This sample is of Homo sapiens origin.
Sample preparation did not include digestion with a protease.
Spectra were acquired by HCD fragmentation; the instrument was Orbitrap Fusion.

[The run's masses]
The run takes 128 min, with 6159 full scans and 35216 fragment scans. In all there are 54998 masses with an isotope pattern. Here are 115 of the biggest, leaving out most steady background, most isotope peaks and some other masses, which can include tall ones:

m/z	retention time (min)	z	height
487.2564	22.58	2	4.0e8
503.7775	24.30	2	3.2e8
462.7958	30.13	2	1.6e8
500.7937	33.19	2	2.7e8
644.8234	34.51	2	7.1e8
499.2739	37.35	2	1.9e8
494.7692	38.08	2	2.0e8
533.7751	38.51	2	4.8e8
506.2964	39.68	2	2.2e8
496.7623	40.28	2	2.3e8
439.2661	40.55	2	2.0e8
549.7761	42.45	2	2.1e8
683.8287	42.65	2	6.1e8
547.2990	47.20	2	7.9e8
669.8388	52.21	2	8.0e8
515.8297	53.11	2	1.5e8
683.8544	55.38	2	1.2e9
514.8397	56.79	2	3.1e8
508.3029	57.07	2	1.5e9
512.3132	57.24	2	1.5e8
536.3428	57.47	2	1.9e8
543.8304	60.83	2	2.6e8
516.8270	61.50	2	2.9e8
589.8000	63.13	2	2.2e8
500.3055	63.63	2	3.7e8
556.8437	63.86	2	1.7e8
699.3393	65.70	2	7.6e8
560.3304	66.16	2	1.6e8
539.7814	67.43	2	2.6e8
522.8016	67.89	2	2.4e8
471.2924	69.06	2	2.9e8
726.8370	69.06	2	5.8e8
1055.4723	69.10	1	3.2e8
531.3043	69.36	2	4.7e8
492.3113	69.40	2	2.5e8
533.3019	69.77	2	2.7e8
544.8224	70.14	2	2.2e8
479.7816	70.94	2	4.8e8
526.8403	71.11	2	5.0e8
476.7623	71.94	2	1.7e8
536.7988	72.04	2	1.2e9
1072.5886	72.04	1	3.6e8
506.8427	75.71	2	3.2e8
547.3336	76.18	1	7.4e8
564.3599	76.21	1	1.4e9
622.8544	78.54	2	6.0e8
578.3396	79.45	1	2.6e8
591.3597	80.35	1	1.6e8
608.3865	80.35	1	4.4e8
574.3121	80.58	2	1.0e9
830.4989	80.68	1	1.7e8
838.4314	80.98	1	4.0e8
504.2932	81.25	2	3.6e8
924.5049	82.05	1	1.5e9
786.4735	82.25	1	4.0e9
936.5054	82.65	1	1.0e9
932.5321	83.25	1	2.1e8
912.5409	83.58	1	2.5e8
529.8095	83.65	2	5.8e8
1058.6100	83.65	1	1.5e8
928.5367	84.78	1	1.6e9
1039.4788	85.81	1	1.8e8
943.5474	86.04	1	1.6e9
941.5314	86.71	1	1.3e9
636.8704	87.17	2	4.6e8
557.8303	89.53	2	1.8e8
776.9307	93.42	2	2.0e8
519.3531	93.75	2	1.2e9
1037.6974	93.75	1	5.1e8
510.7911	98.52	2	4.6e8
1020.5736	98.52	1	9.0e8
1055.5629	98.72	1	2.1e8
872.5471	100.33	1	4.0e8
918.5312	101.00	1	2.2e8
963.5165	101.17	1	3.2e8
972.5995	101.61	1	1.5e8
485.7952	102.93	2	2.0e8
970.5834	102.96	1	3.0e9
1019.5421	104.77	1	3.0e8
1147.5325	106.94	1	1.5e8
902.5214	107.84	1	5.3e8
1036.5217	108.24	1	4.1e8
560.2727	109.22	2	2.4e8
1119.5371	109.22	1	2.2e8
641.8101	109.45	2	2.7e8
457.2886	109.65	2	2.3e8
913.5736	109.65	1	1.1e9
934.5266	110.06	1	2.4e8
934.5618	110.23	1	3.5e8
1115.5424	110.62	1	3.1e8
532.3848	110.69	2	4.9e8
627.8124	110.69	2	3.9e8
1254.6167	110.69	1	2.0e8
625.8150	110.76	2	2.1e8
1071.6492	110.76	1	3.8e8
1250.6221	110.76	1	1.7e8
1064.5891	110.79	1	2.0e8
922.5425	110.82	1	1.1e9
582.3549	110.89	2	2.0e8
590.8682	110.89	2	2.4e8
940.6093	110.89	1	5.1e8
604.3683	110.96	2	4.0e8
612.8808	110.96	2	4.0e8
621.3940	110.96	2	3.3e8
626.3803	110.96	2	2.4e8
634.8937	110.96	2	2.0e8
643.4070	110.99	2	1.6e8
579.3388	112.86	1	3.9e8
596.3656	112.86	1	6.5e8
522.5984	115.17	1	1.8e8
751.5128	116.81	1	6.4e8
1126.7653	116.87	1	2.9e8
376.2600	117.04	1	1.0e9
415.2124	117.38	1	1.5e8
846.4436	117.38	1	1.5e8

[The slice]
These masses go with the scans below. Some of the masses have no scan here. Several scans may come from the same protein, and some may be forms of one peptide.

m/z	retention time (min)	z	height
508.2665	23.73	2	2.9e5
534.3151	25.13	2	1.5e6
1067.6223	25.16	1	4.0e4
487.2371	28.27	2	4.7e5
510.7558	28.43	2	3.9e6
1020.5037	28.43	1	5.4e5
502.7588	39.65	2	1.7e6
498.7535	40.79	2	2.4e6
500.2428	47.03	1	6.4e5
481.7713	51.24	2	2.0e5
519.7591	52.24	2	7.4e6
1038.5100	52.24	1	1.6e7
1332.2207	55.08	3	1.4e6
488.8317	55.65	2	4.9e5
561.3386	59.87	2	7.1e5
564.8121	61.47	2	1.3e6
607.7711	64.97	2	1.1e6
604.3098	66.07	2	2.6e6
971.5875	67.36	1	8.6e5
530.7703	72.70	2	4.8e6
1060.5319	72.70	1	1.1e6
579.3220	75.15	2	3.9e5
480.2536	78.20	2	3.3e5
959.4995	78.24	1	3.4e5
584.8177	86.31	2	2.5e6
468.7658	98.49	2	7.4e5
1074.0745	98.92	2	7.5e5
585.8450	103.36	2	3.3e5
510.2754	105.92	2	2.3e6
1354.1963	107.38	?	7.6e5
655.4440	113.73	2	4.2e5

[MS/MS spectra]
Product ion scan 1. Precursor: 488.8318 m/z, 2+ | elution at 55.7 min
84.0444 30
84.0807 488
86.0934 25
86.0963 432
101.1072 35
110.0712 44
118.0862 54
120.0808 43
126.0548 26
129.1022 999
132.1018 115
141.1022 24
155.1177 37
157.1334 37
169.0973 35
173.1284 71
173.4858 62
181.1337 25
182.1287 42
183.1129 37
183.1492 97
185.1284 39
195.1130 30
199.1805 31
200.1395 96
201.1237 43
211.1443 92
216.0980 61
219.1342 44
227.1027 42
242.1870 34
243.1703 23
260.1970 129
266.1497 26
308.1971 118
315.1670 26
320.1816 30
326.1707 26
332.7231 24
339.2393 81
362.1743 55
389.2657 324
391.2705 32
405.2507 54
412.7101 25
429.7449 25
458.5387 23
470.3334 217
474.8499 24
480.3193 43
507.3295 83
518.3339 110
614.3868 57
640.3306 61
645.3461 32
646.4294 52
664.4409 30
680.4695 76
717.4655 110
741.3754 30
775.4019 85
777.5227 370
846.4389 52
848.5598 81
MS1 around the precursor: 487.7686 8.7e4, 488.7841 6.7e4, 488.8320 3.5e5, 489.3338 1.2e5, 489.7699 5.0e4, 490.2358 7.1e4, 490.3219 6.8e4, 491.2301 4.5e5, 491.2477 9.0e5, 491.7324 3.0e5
Peptide candidates:
1. KAPPIPLKL, confident, 99%
Source protein: MAX gene-associated protein (MGA, Q8IWI9)
Interpreted peaks: imm(K-NH3) 84.0807, imm(L/I) 86.0963, y7+ 777.5227, y7++ 389.2657, y4+ 470.3334, y2+ 260.1970, int(PPI) 308.1971, y1+ 132.1018, b7+ 717.4655, int(PPIPL) 518.3339, b2+ 200.1395, b5+ 507.3295, y8+ 848.5598, int(PLK) 339.2393, y6+ 680.4695, int(PPIP) 405.2507, int(PPIPLK) 646.4294, parent-NH3++ 480.3193, b2-H2O+ 182.1287, b2-NH3+ 183.1129, a1+ 101.1072, y2-H2O+ 242.1870, int(APP) 266.1497, y2-NH3+ 243.1703

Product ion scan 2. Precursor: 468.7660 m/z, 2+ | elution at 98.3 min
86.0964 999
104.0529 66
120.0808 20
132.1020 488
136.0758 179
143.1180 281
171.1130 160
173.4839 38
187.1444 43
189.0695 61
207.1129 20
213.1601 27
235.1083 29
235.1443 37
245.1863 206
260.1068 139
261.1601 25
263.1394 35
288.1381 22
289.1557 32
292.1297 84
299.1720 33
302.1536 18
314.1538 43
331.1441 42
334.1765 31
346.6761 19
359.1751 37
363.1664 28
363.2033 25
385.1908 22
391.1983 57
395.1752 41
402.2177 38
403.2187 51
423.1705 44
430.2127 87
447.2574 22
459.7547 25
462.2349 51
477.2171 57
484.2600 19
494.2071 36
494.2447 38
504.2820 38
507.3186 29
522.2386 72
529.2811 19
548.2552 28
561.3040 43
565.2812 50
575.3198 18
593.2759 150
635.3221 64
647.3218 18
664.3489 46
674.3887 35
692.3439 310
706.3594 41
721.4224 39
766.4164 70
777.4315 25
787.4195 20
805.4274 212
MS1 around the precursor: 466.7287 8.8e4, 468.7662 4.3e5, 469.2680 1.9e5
Peptide candidates:
1. AVMGAYVLL, confident, 99%
Source protein: Signal peptidase complex catalytic subunit SEC11C (SEC11C, Q9BY50)
Interpreted peaks: imm(L/I) 86.0964, y1+ 132.1020, b7+ 692.3439, a2+ 143.1180, b8+ 805.4274, y2+ 245.1863, imm(Y) 136.0758, b2+ 171.1130, b6+ 593.2759, int(MGA) 260.1068, b5+ 430.2127, int(GAY) 292.1297, y7+ 766.4164, imm(M) 104.0529, int(MG) 189.0695, int(GAYV) 391.1983, a6+ 565.2812, a7+ 664.3489, int(MGAY) 423.1705, a5+ 402.2177, b4+ 359.1751, int(YV-CO) 235.1443, int(YV) 263.1394, int(AYV) 334.1765, y4+ 507.3186, int(AY) 235.1083, int(VL) 213.1601, a8+ 777.4315, int(VMG) 288.1381, int(AYVL) 447.2574, b8-H2O+ 787.4195, int(AY-CO) 207.1129, b3+ 302.1536

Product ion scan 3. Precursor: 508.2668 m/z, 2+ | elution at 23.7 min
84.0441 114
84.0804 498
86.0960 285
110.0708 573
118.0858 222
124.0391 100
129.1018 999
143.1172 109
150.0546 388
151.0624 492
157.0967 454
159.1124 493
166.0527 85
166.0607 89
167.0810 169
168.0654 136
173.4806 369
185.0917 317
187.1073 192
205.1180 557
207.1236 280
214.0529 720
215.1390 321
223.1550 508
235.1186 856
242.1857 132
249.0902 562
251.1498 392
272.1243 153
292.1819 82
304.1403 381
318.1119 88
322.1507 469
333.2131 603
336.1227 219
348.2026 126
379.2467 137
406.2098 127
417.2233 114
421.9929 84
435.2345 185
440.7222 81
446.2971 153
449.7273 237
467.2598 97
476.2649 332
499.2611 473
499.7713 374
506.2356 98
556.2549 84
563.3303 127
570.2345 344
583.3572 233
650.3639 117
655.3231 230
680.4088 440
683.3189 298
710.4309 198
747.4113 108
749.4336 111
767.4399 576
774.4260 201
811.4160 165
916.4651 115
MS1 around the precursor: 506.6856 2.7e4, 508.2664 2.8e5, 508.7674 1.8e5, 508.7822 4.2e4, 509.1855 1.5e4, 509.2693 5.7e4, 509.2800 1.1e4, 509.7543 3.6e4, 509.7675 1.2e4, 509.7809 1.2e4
Peptide candidates:
1. TM[+15.9949]SPHIKSV, confident, 99%
Source protein: Adenosine 3'-phospho 5'-phosphosulfate transporter 2 (SLC35B3, Q9H1N7)
Interpreted peaks: y3+ 333.2131, y7+ 767.4399, imm(H) 110.0708, b2+ 249.0902, y2+ 205.1180, imm(K-NH3) 84.0804, parent-H2O++ 499.2611, int(SPH) 322.1507, y6+ 680.4088, int(SPH-H2O) 304.1403, b5+ 570.2345, parent-CH4SO++ 476.2649, y4-NH3++ 215.1390, b2-CH4SO+ 185.0917, b6+ 683.3189, imm(L/I) 86.0960, b8++ 449.7273, y5+ 583.3572, a6+ 655.3231, y1+ 118.0858, b3+ 336.1227, y2-H2O+ 187.1073, int(SPHI) 435.2345, b7+ 811.4160, b3-CH4SO+ 272.1243, y4+ 446.2971, int(HIK) 379.2467, b7++ 406.2098, int(PHIKS) 563.3303, int(PHI) 348.2026, y7-H2O+ 749.4336, b7-CH4SO+ 747.4113, b5-CH4SO+ 506.2356, b3-H2O+ 318.1119, y5++ 292.1819, b8-H2O++ 440.7222

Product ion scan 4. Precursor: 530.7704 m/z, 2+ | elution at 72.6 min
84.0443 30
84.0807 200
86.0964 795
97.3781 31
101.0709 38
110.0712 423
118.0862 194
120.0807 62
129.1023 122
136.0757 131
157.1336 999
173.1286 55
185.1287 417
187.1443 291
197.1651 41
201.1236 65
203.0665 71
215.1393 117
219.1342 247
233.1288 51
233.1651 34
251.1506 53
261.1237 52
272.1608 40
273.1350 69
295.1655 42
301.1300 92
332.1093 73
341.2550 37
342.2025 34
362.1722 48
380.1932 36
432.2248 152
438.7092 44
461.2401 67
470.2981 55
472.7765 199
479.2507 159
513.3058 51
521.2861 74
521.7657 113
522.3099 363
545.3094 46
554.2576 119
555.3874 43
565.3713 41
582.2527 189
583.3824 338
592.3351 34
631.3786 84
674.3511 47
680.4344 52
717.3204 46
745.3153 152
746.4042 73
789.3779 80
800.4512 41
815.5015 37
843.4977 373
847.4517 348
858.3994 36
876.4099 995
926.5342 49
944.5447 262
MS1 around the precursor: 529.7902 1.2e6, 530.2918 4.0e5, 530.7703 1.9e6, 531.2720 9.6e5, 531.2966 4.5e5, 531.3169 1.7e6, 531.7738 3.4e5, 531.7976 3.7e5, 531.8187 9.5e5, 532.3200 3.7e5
Peptide candidates:
1. AISDELHYL, confident, 99%
Source protein: Vacuolar protein sorting-associated protein 35 (VPS35, Q96QK1)
Interpreted peaks: a2+ 157.1336, y7+ 876.4099, imm(L/I) 86.0964, imm(H) 110.0712, b2+ 185.1287, y3+ 432.2248, imm(Y) 136.0757, parent-H2O++ 521.7657, int(HY) 301.1300, y6+ 789.3779, int(SDE) 332.1093, int(SD) 203.0665, int(HY-CO) 273.1350, int(IS) 201.1236, int(IS-CO) 173.1286, int(LH) 251.1506, y5+ 674.3511, y4+ 545.3094, y7++ 438.7092, y2+ 295.1655, b3+ 272.1608, int(ELH) 380.1932, y7-H2O+ 858.3994, imm(E-H2O) 84.0443
Probably co-isolated: KLVELPYTV, charge 2, m/z 531.32; its peaks: y1+ 118.0862, y2+ 219.1342, b3+ 341.2550, b4+ 470.2981, y4+ 479.2507, b5+ 583.3824, y5+ 592.3351, b6+ 680.4344, b7+ 843.4977, b8+ 944.5447

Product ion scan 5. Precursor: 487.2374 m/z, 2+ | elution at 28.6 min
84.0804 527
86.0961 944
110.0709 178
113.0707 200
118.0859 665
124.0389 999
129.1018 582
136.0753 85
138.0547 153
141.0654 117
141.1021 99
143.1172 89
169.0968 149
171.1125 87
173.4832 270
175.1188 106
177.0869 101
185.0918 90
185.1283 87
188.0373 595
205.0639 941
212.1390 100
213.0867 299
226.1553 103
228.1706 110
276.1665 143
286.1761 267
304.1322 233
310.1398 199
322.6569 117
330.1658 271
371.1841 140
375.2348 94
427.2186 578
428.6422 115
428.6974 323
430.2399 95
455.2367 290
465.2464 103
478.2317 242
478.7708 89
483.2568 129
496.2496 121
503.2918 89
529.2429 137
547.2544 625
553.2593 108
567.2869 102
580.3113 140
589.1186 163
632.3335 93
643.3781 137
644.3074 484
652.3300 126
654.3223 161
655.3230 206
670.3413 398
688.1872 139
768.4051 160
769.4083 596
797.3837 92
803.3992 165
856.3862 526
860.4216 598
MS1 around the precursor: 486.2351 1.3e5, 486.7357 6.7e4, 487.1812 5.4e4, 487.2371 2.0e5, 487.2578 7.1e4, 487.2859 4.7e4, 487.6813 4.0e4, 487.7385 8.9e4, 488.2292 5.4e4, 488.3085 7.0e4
Peptide candidates:
1. GM[+15.9949]VKDPPDV, confident, 99%
Source protein: Zinc finger RNA-binding protein (ZFR, Q96KR1)
Interpreted peaks: b2+ 205.0639, y1+ 118.0859, b5+ 547.2544, y7+ 769.4083, y4+ 427.2186, imm(K-NH3) 84.0804, b8+ 856.3862, b6+ 644.3074, y6+ 670.3413, b8++ 428.6974, parent-CH4SO++ 455.2367, y3+ 330.1658, parent-H2O++ 478.2317, b3+ 304.1322, int(DPP) 310.1398, b6-CH4SO+ 580.3113, b7++ 371.1841, b5-H2O+ 529.2429, b5-CH4SO+ 483.2568, y6-H2O+ 652.3300, b6++ 322.6569, b2-CH4SO+ 141.0654

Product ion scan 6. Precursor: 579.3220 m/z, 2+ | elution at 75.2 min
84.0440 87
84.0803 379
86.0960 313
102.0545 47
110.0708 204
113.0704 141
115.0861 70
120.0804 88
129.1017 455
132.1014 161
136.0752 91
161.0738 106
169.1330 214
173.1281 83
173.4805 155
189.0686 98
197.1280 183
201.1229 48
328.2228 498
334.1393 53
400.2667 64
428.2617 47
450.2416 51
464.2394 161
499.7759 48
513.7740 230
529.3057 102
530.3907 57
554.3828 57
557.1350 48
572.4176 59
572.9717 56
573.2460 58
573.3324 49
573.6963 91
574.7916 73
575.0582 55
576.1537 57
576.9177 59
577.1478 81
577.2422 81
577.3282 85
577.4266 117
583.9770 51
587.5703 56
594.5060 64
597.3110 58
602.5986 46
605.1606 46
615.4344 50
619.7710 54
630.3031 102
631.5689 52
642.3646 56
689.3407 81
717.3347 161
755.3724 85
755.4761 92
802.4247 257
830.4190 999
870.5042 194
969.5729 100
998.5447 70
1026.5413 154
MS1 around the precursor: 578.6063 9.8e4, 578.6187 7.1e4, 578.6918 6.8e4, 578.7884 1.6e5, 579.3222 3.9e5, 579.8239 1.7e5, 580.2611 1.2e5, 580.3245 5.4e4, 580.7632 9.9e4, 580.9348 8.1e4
Peptide candidates:
1. GMVDARSIPVL, confident, 99%
Source protein: Ubiquitin-conjugating enzyme E2 variant 2 (UBE2V2, Q15819)
Interpreted peaks: b8+ 830.4190, y3+ 328.2228, imm(L/I) 86.0960, a8+ 802.4247, b10++ 513.7740, int(PV-CO) 169.1330, y8+ 870.5042, int(PV) 197.1280, b7+ 717.3347, y1+ 132.1014, b9++ 464.2394, b10+ 1026.5413, a2+ 161.0738, b6+ 630.3031, y9+ 969.5729, b2+ 189.0686, y7+ 755.4761, int(SI-CO) 173.1281, a7+ 689.3407, a10+ 998.5447, int(SI) 201.1229, int(ARSI) 428.2617

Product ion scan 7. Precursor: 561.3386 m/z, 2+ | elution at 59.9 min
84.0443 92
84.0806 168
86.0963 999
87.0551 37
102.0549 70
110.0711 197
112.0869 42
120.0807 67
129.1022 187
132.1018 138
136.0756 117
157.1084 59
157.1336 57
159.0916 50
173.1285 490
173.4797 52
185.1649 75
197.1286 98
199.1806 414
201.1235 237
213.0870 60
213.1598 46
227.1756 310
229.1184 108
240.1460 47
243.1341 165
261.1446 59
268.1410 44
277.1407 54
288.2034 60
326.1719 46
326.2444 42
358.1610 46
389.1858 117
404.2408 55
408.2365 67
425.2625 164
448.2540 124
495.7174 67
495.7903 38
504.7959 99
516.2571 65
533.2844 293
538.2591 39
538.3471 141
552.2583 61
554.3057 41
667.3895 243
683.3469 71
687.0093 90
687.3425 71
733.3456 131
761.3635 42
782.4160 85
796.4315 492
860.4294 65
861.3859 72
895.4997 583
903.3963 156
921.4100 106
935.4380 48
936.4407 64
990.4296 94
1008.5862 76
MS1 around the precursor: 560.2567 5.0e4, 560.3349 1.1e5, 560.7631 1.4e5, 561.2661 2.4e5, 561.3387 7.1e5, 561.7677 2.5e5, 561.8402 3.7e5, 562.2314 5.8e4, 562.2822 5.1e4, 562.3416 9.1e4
Peptide candidates:
1. LLVEEIHRL, confident, 99%
Source protein: Costars family protein ABRACL (ABRACL, Q9P1F3)
Interpreted peaks: imm(L/I) 86.0963, y7+ 895.4997, y6+ 796.4315, a2+ 199.1806, b2+ 227.1756, y5+ 667.3895, int(VE-CO) 201.1235, imm(H) 110.0711, int(EI) 243.1341, y3+ 425.2625, y4+ 538.3471, y1+ 132.1018, y7++ 448.2540, int(VE) 229.1184, y8++ 504.7959, imm(E-H2O) 84.0443, y8+ 1008.5862, int(LV-CO) 185.1649, imm(E) 102.0549, y3-NH3+ 408.2365, y2+ 288.2034, int(VEE) 358.1610, int(LV) 213.1598, imm(R-NH3) 112.0869, b3+ 326.2444, b8++ 495.7903

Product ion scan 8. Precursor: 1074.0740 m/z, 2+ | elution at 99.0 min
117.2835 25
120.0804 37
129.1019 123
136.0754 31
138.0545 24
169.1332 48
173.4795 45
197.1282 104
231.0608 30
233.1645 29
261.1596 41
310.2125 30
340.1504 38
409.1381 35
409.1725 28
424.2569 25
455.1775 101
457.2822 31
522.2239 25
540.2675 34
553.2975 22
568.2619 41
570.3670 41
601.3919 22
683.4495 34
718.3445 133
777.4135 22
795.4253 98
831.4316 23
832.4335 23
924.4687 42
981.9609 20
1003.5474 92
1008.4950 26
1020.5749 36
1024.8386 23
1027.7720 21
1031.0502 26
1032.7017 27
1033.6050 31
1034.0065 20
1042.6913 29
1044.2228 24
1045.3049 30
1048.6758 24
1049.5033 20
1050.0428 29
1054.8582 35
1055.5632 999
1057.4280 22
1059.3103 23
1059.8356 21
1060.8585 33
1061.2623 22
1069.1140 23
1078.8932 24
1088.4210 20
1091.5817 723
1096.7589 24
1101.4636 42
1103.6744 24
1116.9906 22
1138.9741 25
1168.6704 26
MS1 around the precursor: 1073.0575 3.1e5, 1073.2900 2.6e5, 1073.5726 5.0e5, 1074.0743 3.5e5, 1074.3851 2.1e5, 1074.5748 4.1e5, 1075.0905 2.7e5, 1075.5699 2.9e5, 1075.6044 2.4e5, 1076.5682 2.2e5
Peptide candidates: unassigned

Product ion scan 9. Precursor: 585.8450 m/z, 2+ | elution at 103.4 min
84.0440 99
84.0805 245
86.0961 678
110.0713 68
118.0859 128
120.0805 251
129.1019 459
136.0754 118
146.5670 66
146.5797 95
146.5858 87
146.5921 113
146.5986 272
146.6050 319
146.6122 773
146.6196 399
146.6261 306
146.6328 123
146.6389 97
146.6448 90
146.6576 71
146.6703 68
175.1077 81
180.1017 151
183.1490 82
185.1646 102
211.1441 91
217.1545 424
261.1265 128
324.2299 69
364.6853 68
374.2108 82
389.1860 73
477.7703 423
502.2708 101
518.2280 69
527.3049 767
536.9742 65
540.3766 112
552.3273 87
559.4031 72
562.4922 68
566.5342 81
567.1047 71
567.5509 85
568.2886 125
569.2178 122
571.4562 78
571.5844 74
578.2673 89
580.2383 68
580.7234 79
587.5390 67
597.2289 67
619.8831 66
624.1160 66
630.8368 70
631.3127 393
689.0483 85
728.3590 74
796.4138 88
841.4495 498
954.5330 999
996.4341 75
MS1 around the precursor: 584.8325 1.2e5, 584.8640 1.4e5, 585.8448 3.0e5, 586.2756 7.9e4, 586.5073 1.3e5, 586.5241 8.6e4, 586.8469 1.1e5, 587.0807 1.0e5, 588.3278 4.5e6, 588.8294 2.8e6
Peptide candidates:
1. LM[+15.9949]LQEPLLVV, confident, 99%
Source protein: Dolichyl-diphosphooligosaccharide--protein glycosyltransferase subunit 1 (RPN1, P04843)
Interpreted peaks: b8+ 954.5330, imm(L/I) 86.0961, b7+ 841.4495, y2+ 217.1545, b5+ 631.3127, b2+ 261.1265, y1+ 118.0859, y5+ 540.3766, b4+ 502.2708, imm(E-H2O) 84.0440, b3+ 374.2108, b6+ 728.3590, int(M[+15.9949]LQ) 389.1860, int(PLL) 324.2299, int(M[+15.9949]LQE) 518.2280

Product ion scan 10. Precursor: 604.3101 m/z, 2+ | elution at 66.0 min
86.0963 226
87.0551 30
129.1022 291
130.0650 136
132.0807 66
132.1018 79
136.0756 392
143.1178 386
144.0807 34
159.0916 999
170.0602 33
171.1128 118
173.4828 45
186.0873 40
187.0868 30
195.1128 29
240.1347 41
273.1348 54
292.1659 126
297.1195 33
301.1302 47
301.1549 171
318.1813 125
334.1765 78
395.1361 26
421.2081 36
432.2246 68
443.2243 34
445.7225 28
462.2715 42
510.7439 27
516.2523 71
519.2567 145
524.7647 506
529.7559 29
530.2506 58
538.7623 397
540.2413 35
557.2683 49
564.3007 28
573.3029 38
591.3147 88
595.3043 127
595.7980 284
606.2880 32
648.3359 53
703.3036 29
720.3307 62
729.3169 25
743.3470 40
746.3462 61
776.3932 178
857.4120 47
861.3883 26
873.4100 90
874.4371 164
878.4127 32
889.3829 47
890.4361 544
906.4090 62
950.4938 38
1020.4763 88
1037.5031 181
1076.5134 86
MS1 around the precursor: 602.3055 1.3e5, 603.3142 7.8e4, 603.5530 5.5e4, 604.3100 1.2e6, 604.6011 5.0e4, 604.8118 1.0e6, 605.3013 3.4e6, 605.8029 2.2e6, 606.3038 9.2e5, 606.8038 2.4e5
Peptide candidates:
1. GLYKEGQNWL, confident, 99%
Source protein: Signal peptidase complex catalytic subunit SEC11C (SEC11C, Q9BY50)
Interpreted peaks: imm(W) 159.0916, b8+ 890.4361, b9++ 538.7623, imm(Y) 136.0756, a2+ 143.1178, parent-NH3++ 595.7980, imm(L/I) 86.0963, y8+ 1037.5031, b7+ 776.3932, y7+ 874.4371, y8++ 519.2567, parent-H2O++ 595.3043, int(YK) 292.1659, y2+ 318.1813, b2+ 171.1128, b8-NH3+ 873.4100, b5+ 591.3147, y8-NH3+ 1020.4763, b9+ 1076.5134, y1+ 132.1018, b3+ 334.1765, y3+ 432.2246, y6+ 746.3462, b9-NH3++ 530.2506, int(NW-CO) 273.1348, b6+ 648.3359, int(NW) 301.1302, y7-NH3+ 857.4120, b4+ 462.2715, int(GQ) 186.0873, b5-H2O+ 573.3029, int(YKE) 421.2081, int(KEGQ) 443.2243, imm(N) 87.0551, b9-H2O++ 529.7559, b8++ 445.7225, y8-NH3++ 510.7439, y6-NH3+ 729.3169

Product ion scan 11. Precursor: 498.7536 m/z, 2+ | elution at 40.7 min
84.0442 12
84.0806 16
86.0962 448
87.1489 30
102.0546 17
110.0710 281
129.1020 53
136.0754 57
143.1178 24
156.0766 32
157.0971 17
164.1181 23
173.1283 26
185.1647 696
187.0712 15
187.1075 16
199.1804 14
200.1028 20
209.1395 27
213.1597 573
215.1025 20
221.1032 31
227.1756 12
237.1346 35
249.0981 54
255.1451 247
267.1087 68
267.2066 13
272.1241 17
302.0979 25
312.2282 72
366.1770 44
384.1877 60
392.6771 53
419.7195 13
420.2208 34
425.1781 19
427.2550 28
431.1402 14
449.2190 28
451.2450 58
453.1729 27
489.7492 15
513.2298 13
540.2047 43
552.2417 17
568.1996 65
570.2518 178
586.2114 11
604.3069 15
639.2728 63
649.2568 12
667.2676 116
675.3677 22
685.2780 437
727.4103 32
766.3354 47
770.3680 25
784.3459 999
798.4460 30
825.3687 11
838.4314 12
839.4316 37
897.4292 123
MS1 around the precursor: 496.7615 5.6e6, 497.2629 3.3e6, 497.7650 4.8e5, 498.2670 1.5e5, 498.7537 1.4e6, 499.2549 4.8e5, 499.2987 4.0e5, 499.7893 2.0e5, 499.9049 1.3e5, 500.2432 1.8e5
Peptide candidates:
1. VLVDGEEHV, confident, 99%
Source protein: Endoplasmic reticulum membrane protein complex subunit 7 (EMC7, Q9NPA0)
Interpreted peaks: y7+ 784.3459, a2+ 185.1647, b2+ 213.1597, imm(L/I) 86.0962, y6+ 685.2780, imm(H) 110.0710, y2+ 255.1451, y5+ 570.2518, y8+ 897.4292, y6-H2O+ 667.2676, b3+ 312.2282, int(EH) 267.1087, y3+ 384.1877, int(EH-H2O) 249.0981, y7++ 392.6771, y7-H2O+ 766.3354, y3-H2O+ 366.1770, y2-H2O+ 237.1346, y8++ 449.2190, b4+ 427.2550, int(GEEH) 453.1729, int(DGE) 302.0979, int(VD) 215.1025, int(VDG) 272.1241, imm(E) 102.0546, y5-H2O+ 552.2417, int(VD-CO) 187.1075, int(GE) 187.0712, parent-H2O++ 489.7492, int(DGEE) 431.1402, y4+ 513.2298, imm(E-H2O) 84.0442

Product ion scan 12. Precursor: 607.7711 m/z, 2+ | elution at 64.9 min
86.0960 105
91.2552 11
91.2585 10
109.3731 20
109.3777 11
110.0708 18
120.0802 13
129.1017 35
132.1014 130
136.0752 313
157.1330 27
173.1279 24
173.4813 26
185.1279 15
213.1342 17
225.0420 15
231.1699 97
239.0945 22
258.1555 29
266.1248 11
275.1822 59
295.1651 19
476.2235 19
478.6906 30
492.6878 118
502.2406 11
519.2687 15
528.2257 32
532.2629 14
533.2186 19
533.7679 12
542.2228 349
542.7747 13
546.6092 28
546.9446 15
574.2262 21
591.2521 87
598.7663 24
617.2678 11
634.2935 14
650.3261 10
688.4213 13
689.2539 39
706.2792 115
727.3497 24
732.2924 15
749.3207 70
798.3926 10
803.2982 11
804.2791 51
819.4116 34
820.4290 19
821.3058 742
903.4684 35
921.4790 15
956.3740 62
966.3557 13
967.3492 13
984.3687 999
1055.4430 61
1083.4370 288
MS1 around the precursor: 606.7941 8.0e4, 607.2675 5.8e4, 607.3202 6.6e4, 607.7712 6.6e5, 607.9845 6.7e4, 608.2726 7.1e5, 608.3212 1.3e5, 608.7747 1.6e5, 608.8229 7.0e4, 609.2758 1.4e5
Peptide candidates: no reliable match

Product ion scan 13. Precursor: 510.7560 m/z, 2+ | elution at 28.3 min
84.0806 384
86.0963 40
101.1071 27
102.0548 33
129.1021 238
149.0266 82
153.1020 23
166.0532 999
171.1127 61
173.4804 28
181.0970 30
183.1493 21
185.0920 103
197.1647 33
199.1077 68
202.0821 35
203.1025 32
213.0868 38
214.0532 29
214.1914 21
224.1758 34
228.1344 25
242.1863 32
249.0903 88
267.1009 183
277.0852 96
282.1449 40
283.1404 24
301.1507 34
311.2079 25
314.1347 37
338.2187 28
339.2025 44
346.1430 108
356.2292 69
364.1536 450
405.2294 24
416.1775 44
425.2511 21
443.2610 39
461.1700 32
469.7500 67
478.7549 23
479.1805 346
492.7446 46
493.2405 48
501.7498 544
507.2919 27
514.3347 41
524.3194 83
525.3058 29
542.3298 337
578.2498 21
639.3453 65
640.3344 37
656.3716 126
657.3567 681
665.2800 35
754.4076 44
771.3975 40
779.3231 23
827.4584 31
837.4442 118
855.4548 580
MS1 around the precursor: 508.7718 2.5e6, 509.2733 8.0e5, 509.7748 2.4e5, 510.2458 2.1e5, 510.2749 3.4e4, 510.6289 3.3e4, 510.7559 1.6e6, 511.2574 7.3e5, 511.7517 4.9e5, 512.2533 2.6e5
Peptide candidates:
1. KLNSVDPTM[+15.9949], confident, 99%
Source protein: MAX gene-associated protein (MGA, Q8IWI9)
Interpreted peaks: y1+ 166.0532, b6+ 657.3567, b8+ 855.4548, parent-H2O++ 501.7498, y3+ 364.1536, imm(K-NH3) 84.0806, y4+ 479.1805, b5+ 542.3298, y2+ 267.1009, b8-H2O+ 837.4442, y3-H2O+ 346.1430, int(DP-CO) 185.0920, y2-H2O+ 249.0903, b5-H2O+ 524.3194, b3+ 356.2292, int(PT) 199.1077, b6-H2O+ 639.3453, int(PT-CO) 171.1127, b3-NH3+ 339.2025, b7+ 754.4076, int(NSVD) 416.1775, a5+ 514.3347, imm(L/I) 86.0963, b4+ 443.2610, int(DP) 213.0868, b6-NH3+ 640.3344, int(DPT) 314.1347, int(NS) 202.0821, y6+ 665.2800, b2-H2O+ 224.1758, int(NSV) 301.1507, y1-CH4SO+ 102.0548, b2+ 242.1863, y4-H2O+ 461.1700, y2-CH4SO+ 203.1025, a8+ 827.4584, int(PT-H2O) 181.0970, b5-NH3+ 525.3058, b3-H2O+ 338.2187, a1+ 101.1071, int(LN) 228.1344, int(NSV-H2O) 283.1404, parent-CH4SO++ 478.7549, y7+ 779.3231, y5+ 578.2498, b4-H2O+ 425.2511, a2+ 214.1914

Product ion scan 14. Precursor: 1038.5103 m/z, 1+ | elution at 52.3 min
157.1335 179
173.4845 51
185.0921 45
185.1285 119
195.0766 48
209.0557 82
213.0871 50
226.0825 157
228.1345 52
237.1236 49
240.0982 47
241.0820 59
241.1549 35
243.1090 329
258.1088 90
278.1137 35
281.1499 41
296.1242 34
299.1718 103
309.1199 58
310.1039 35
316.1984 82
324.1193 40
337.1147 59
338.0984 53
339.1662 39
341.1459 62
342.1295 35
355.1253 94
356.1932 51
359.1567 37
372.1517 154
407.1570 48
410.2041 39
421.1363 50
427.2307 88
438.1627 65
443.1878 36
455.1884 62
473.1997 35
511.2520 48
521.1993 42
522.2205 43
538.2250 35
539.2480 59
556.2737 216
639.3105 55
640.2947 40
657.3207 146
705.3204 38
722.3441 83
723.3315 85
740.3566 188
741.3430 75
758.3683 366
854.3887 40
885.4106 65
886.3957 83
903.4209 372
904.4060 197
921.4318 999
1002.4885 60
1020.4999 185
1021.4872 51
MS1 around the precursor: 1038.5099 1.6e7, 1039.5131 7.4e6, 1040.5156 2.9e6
Peptide candidates:
1. ALNQETTYV, confident, 99%
Source protein: GPN-loop GTPase 1 (GPN1, Q9HCN4)
Interpreted peaks: b8+ 921.4318, b8-H2O+ 903.4209, b7+ 758.3683, int(NQ) 243.1090, b5+ 556.2737, b8-NH3+ 904.4060, parent-H2O+ 1020.4999, a2+ 157.1335, int(NQE) 372.1517, b6+ 657.3207, b2+ 185.1285, b3+ 299.1718, int(QE) 258.1088, b4+ 427.2307, b7-NH3+ 741.3430, int(QET-H2O) 341.1459, b5-NH3+ 539.2480, b6-H2O+ 639.3105, int(LN) 228.1345, int(LNQ) 356.1932, parent-NH3+ 1021.4872, int(QE-H2O) 240.0982, y2+ 281.1499, y7+ 854.3887, b6-NH3+ 640.2947, b4-NH3+ 410.2041, int(QET) 359.1567, int(NQET) 473.1997

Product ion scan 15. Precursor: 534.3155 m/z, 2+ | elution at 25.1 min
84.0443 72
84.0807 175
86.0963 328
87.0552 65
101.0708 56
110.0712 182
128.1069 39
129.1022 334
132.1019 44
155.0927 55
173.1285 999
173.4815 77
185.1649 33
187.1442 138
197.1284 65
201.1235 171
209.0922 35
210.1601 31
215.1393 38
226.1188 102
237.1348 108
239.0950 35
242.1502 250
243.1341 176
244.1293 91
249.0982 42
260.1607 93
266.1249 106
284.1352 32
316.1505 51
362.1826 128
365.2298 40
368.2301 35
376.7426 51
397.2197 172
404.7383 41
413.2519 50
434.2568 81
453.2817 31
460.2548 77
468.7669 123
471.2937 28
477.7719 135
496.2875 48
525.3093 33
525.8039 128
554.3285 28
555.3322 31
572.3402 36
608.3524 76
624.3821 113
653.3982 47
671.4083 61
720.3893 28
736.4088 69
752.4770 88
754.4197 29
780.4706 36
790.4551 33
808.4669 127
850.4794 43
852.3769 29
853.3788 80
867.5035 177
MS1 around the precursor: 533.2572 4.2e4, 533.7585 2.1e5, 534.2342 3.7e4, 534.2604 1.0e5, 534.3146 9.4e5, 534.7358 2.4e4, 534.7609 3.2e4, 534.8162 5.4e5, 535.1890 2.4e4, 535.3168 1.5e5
Peptide candidates:
1. SLDKKVHQL, confident, 99%
Source protein: Protein furry homolog-like (FRYL, O94915)
Interpreted peaks: a2+ 173.1285, imm(L/I) 86.0963, y2-H2O+ 242.1502, imm(H) 110.0712, y7+ 867.5035, y2-NH3+ 243.1341, imm(K-NH3) 84.0807, y3+ 397.2197, b2+ 201.1235, parent-NH3++ 525.8039, b7+ 808.4669, b8++ 468.7669, y5+ 624.3821, int(VH) 237.1348, int(HQ) 266.1249, y2+ 260.1607, int(DK) 244.1293, y6+ 752.4770, y7++ 434.2568, b8-NH3++ 460.2548, imm(Q-NH3) 84.0443, b6+ 671.4083, imm(Q) 101.0708, b3+ 316.1505, y6++ 376.7426, y4+ 496.2875, b6-H2O+ 653.3982, y1+ 132.1019, y7-NH3+ 850.4794, b7++ 404.7383, int(KVH) 365.2298, b5+ 572.3402, a7+ 780.4706, y6-NH3++ 368.2301, parent-H2O++ 525.3093, b7-H2O+ 790.4551, int(DKKV) 471.2937, b5-H2O+ 554.3285

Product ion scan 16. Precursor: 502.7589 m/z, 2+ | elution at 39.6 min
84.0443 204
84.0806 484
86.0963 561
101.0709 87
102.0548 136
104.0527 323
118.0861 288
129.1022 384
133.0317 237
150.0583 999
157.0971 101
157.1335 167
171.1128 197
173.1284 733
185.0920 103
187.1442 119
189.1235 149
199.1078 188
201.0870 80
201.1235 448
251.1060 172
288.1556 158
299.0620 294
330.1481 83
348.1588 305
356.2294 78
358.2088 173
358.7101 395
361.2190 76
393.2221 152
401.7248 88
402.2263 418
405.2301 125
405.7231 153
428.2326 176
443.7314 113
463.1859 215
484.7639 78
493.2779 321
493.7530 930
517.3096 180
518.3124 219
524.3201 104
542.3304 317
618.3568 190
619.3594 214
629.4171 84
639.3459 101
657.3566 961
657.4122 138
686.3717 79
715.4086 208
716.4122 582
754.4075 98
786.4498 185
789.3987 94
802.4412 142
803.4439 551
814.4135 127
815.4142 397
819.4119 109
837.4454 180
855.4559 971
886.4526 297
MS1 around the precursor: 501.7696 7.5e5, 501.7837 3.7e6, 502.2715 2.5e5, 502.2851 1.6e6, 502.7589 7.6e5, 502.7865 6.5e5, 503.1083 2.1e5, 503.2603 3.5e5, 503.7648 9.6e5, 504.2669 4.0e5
Against scan 13, this peptide measures about 15.99 Da lighter. The peaks in common include that scan's b3+, b5+, b6+, b7+ and b8+. Moved by the same mass: scan 13's y1+ to 150.0583, y2+ to 251.1060, y3+ to 348.1588, y4+ to 463.1859.
Peptide candidates:
1. KLNSVDPTM, confident, 99%
Source protein: MAX gene-associated protein (MGA, Q8IWI9)
Interpreted peaks: y1+ 150.0583, b8+ 855.4559, b6+ 657.3566, parent-H2O++ 493.7530, imm(L/I) 86.0963, imm(K-NH3) 84.0806, imm(M) 104.0527, b5+ 542.3304, y3+ 348.1588, y4+ 463.1859, b8-H2O+ 837.4454, b8++ 428.2326, y2+ 251.1060, b5-H2O+ 524.3201, b6-H2O+ 639.3459, b7+ 754.4075, y3-H2O+ 330.1481, b3+ 356.2294
Probably co-isolated: SLSPTGVSRV, charge 2, m/z 501.78; its peaks: y1+ 118.0861, b2+ 201.1235, b3+ 288.1556, y3+ 361.2190, y5+ 517.3096, y6+ 618.3568, y7+ 715.4086, y8+ 802.4412

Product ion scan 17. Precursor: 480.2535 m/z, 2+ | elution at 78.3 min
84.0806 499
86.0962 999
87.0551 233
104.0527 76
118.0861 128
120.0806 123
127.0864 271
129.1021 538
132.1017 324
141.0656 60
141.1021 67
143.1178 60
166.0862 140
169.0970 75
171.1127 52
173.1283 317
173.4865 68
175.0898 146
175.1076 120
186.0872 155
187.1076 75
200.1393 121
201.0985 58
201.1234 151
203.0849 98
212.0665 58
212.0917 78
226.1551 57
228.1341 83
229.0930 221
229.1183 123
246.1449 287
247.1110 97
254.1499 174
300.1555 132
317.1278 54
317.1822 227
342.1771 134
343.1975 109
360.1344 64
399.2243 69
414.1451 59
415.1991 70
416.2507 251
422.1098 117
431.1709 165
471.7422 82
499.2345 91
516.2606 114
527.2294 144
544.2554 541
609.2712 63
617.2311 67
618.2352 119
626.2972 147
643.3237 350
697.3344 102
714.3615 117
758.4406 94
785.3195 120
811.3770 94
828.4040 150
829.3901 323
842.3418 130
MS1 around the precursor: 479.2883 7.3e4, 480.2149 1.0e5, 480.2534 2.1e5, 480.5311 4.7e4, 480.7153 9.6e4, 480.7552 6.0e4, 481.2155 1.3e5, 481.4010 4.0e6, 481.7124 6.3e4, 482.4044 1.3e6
Peptide candidates:
1. AMNNIVANL, confident, 99%
Source protein: Tubulin epsilon chain (TUBE1, Q9UJT0)
Interpreted peaks: imm(L/I) 86.0962, b5+ 544.2554, b6+ 643.3237, y1+ 132.1017, y2+ 246.1449, y4+ 416.2507, imm(N) 87.0551, y3+ 317.1822, int(NN) 229.0930, b4+ 431.1709, int(AN) 186.0872, b8+ 828.4040, b6-NH3+ 626.2972, a2+ 175.0898, b5-NH3+ 527.2294, int(NNI) 342.1771, y3-NH3+ 300.1555, y2-NH3+ 229.1183, b7+ 714.3615, a5+ 516.2606, b7-NH3+ 697.3344, b2+ 203.0849, b8-NH3+ 811.3770, y2-H2O+ 228.1341, parent-NH3++ 471.7422, imm(M) 104.0527, y4-NH3+ 399.2243, int(MNN) 360.1344, int(VA-CO) 143.1178, b4-NH3+ 414.1451, int(NN-CO) 201.0985, b3+ 317.1278, int(VA) 171.1127

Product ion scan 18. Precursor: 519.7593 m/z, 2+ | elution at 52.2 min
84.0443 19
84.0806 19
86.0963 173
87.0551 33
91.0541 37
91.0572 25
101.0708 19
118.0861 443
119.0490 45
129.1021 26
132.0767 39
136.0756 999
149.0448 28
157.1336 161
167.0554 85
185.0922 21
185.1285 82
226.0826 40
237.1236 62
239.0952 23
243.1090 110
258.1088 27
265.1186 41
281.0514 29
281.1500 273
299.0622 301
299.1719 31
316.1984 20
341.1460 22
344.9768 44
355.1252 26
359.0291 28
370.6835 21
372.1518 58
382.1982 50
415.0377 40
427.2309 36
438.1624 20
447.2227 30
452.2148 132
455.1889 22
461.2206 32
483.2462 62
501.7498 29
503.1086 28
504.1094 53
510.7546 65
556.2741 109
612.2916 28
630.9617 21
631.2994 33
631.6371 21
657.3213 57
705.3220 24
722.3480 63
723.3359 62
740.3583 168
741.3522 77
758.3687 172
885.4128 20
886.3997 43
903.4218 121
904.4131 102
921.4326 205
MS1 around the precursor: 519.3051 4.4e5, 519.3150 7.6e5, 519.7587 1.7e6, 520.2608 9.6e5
The same neutral mass as scan 14, in a different charge state and at about the same time. Shared peaks include scan 14's b2+, b3+, b4+, b5+, b6+, b7+, b8+ and y2+.
Peptide candidates:
1. ALNQETTYV, confident, 99%
Source protein: GPN-loop GTPase 1 (GPN1, Q9HCN4)
Interpreted peaks: imm(Y) 136.0756, y1+ 118.0861, y2+ 281.1500, b8+ 921.4326, imm(L/I) 86.0963, b7+ 758.3687, a2+ 157.1336, b8-H2O+ 903.4218, int(NQ) 243.1090, b5+ 556.2741, b8-NH3+ 904.4131, b2+ 185.1285, parent-H2O++ 510.7546, y4+ 483.2462, int(TY-CO) 237.1236, int(NQE) 372.1518, b6+ 657.3213, y3+ 382.1982, int(TY) 265.1186, b4+ 427.2309, imm(N) 87.0551, b3+ 299.1719, y5+ 612.2916, int(QE) 258.1088, imm(Q) 101.0708, imm(E-H2O) 84.0443

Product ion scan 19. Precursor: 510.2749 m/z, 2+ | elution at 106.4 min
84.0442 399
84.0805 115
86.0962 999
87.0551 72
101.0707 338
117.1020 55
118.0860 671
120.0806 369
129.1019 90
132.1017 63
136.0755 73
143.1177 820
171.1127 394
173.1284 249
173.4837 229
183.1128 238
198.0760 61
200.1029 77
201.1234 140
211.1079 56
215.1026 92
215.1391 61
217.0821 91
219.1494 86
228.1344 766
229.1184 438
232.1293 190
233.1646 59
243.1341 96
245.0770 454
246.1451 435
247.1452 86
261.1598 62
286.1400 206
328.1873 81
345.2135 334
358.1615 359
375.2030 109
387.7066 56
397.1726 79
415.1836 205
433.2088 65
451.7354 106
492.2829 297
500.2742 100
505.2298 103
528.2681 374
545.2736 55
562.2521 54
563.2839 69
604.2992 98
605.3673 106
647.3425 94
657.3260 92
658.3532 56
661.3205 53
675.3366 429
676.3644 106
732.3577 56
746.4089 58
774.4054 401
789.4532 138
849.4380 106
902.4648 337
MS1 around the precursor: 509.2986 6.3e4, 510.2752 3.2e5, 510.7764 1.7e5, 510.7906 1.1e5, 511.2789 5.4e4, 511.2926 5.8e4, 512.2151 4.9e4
Peptide candidates:
1. GLDELFVQV, confident, 99%
Source protein: GPN-loop GTPase 1 (GPN1, Q9HCN4)
Interpreted peaks: imm(L/I) 86.0962, a2+ 143.1177, y2-H2O+ 228.1344, y1+ 118.0860, int(DE) 245.0770, y2-NH3+ 229.1184, y2+ 246.1451, b6+ 675.3366, b7+ 774.4054, imm(E-H2O) 84.0442, b2+ 171.1127, b5+ 528.2681, imm(F) 120.0806, int(LDE) 358.1615, imm(Q) 101.0707, b8+ 902.4648, y3+ 345.2135, y4+ 492.2829, b3+ 286.1400, b4+ 415.1836, int(FVQ) 375.2030, y5+ 605.3673, y7+ 849.4380, int(DELF) 505.2298, a5+ 500.2742, int(EL) 243.1341, a6+ 647.3425, b6-H2O+ 657.3260, int(DE-CO) 217.0821, int(FV) 247.1452, int(FV-CO) 219.1494, y3-NH3+ 328.1873, b4-H2O+ 397.1726, int(LF) 261.1598, int(EL-CO) 215.1391, int(LF-CO) 233.1646, a7+ 746.4089

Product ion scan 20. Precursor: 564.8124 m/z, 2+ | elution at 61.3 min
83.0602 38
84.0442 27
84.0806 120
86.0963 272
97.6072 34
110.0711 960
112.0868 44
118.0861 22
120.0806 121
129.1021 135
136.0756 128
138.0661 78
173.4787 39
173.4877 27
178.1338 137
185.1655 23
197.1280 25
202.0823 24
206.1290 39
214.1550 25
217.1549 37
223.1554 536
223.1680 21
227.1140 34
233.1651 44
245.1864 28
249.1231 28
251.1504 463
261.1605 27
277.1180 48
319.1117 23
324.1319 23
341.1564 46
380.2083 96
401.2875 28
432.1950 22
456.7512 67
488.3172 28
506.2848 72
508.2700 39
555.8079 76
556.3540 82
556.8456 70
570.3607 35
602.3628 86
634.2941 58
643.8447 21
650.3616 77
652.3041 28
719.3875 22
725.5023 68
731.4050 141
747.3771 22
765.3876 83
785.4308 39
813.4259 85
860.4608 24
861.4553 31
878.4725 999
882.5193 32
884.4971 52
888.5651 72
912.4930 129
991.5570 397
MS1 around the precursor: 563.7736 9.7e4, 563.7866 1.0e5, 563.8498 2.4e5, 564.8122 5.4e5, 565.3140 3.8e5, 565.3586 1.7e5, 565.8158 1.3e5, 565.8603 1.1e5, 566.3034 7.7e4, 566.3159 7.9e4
Peptide candidates:
1. HLFENSRLL, confident, 99%
Source protein: Outer mitochondrial transmembrane helix translocase (ATAD1, Q8NBU5)
Interpreted peaks: y7+ 878.4725, imm(H) 110.0711, a2+ 223.1554, b2+ 251.1504, y8+ 991.5570, imm(L/I) 86.0963, y6+ 731.4050, imm(F) 120.0806, b3-H2O+ 380.2083, y5+ 602.3628, parent-H2O++ 555.8079, int(FE) 277.1180, int(LF-CO) 233.1651, imm(R-NH3) 112.0868, y7-NH3+ 861.4553, y4+ 488.3172, y3+ 401.2875, y2+ 245.1864, int(FE-CO) 249.1231, imm(E-H2O) 84.0442, int(LF) 261.1605, y7-H2O+ 860.4608, int(NS) 202.0823

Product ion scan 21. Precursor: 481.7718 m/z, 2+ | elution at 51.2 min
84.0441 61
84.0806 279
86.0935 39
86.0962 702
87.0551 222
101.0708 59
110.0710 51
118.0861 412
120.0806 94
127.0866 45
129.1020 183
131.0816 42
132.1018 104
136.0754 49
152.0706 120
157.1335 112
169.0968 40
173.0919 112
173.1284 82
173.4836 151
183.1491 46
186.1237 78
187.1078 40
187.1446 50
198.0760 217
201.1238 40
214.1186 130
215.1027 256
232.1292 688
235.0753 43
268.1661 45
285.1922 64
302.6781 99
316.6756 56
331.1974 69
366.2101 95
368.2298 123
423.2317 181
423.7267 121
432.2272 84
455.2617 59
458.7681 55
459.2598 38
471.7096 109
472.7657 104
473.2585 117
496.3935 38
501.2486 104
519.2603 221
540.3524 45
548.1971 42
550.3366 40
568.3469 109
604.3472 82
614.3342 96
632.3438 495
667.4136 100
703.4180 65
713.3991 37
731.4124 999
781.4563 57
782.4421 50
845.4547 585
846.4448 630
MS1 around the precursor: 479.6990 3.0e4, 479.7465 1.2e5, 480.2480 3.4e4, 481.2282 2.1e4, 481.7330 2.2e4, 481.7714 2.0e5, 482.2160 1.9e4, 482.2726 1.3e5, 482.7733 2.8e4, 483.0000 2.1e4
Peptide candidates:
1. KGVM[+15.9949]SLVNV, confident, 99%
Source protein: Rabankyrin-5 (ANKFY1, Q9P2R3)
Interpreted peaks: b7+ 731.4124, imm(L/I) 86.0962, y2+ 232.1292, b8+ 845.4547, b6+ 632.3438, y1+ 118.0861, imm(K-NH3) 84.0806, y2-NH3+ 215.1027, imm(N) 87.0551, b5+ 519.2603, b8++ 423.2317, y2-H2O+ 214.1186, b4-CH4SO+ 368.2298, parent-NH3++ 473.2585, b6-CH4SO+ 568.3469, b5-H2O+ 501.2486, parent-H2O++ 472.7657, b7-CH4SO+ 667.4136, b6-H2O+ 614.3342, b7++ 366.2101, b4+ 432.2272, int(SL-CO) 173.1284, a6+ 604.3472, b2+ 186.1237, y3+ 331.1974, a7+ 703.4180, b3+ 285.1922, b5-CH4SO+ 455.2617, b8-CH4SO+ 781.4563, b6++ 316.6756, b3-NH3+ 268.1661, int(M[+15.9949]S) 235.0753, b2-NH3+ 169.0968, int(SL) 201.1238, b7-H2O+ 713.3991

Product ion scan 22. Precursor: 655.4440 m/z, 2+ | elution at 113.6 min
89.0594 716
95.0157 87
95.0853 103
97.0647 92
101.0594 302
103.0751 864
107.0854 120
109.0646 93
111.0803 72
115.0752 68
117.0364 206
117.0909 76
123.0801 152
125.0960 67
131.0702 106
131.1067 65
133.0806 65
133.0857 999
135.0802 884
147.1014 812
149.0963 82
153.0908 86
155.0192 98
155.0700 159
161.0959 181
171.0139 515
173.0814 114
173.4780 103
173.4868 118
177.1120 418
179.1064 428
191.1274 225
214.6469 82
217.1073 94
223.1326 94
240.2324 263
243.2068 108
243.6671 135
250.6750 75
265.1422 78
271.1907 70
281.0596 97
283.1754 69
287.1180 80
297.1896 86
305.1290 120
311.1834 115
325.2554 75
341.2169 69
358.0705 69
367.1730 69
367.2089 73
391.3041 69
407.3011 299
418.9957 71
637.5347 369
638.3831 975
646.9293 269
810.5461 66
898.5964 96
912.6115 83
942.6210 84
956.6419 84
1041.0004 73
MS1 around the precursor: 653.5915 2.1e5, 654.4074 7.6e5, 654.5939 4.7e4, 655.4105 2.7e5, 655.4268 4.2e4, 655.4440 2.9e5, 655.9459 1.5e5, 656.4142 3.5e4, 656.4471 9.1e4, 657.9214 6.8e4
Peptide candidates: not identified

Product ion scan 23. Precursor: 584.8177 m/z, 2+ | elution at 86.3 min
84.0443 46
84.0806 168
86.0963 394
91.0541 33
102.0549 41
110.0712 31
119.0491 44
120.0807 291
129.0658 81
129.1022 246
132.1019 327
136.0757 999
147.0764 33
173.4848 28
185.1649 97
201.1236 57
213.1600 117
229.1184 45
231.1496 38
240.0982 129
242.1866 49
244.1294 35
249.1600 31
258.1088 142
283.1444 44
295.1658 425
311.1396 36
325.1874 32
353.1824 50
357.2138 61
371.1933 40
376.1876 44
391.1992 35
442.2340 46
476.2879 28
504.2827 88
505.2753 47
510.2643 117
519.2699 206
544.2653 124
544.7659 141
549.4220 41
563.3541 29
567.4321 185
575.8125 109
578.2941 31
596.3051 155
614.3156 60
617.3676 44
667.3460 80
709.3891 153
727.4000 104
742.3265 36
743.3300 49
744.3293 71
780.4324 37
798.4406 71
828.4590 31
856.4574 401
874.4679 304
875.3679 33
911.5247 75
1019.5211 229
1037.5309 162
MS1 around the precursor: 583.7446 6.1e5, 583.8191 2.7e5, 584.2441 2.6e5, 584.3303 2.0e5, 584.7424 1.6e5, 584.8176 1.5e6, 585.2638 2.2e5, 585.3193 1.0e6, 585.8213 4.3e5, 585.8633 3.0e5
Peptide candidates:
1. EQIKDIFYI, confident, 99%
Source protein: Phosphorylated adapter RNA export protein (PHAX, Q9H814)
Interpreted peaks: imm(Y) 136.0757, y2+ 295.1658, b7-H2O+ 856.4574, imm(L/I) 86.0963, y1+ 132.1019, b7+ 874.4679, imm(F) 120.0807, b8-H2O+ 1019.5211, b8++ 519.2699, imm(K-NH3) 84.0806, b8+ 1037.5309, b5-H2O+ 596.3051, b6-H2O+ 709.3891, b2+ 258.1088, b2-H2O+ 240.0982, b8-H2O++ 510.2643, parent-H2O++ 575.8125, b6+ 727.4000, int(KDIF) 504.2827, y7+ 911.5247, y6+ 798.4406, int(IKD) 357.2138, b5+ 614.3156, int(DI-CO) 201.1236, b3-H2O+ 353.1824, int(IK) 242.1866, imm(E-H2O) 84.0443, y3+ 442.2340, int(DI) 229.1184, int(FY-CO) 283.1444, int(DIF) 376.1876, a1+ 102.0549, b3+ 371.1933, y6-H2O+ 780.4324, int(FY) 311.1396, int(KD) 244.1294

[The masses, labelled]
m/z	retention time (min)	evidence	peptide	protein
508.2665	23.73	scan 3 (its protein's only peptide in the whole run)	TM[+15.9949]SPHIKSV	SLC35B3 (rests on one peptide)
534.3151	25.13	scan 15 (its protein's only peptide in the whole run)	SLDKKVHQL	FRYL (rests on one peptide)
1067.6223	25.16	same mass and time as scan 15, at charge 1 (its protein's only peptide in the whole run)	SLDKKVHQL	FRYL (rests on one peptide)
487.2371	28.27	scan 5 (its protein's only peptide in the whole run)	GM[+15.9949]VKDPPDV	ZFR (rests on one peptide)
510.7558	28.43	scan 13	KLNSVDPTM[+15.9949]	MGA
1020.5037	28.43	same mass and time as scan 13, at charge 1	KLNSVDPTM[+15.9949]	MGA
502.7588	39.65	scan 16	KLNSVDPTM	MGA
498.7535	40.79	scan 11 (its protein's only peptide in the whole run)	VLVDGEEHV	EMC7 (rests on one peptide)
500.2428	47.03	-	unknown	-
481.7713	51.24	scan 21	KGVM[+15.9949]SLVNV	ANKFY1
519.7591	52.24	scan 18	ALNQETTYV	GPN1
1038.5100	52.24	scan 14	ALNQETTYV	GPN1
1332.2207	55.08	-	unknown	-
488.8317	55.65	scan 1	KAPPIPLKL	MGA
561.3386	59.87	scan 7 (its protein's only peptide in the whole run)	LLVEEIHRL	ABRACL (rests on one peptide)
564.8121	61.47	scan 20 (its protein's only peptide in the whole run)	HLFENSRLL	ATAD1 (rests on one peptide)
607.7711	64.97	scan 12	unknown	-
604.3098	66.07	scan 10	GLYKEGQNWL	SEC11C
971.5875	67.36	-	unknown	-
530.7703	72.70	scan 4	AISDELHYL	VPS35
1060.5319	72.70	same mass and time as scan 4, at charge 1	AISDELHYL	VPS35
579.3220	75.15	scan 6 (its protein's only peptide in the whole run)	GMVDARSIPVL	UBE2V2 (rests on one peptide)
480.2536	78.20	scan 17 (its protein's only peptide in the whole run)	AMNNIVANL	TUBE1 (rests on one peptide)
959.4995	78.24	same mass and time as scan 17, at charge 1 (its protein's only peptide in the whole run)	AMNNIVANL	TUBE1 (rests on one peptide)
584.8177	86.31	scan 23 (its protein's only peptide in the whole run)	EQIKDIFYI	PHAX (rests on one peptide)
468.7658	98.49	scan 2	AVMGAYVLL	SEC11C
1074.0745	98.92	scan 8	unknown	-
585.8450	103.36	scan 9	LM[+15.9949]LQEPLLVV	RPN1
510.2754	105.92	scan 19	GLDELFVQV	GPN1
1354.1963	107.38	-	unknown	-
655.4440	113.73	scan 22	unknown	-

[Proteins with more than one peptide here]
- Scans 1, 13 and 16: 2 peptides of MAX gene-associated protein (MGA, Q8IWI9). These scans cover residues 733-741 and 2397-2405 of its 3065 residues.
- Scans 2 and 10: 2 peptides of Signal peptidase complex catalytic subunit SEC11C (SEC11C, Q9BY50). These scans cover residues 136-145 and 180-188 of its 192 residues.
- Scans 14, 18 and 19: 2 peptides of GPN-loop GTPase 1 (GPN1, Q9HCN4). These scans cover residues 212-220 and 250-258 of its 374 residues.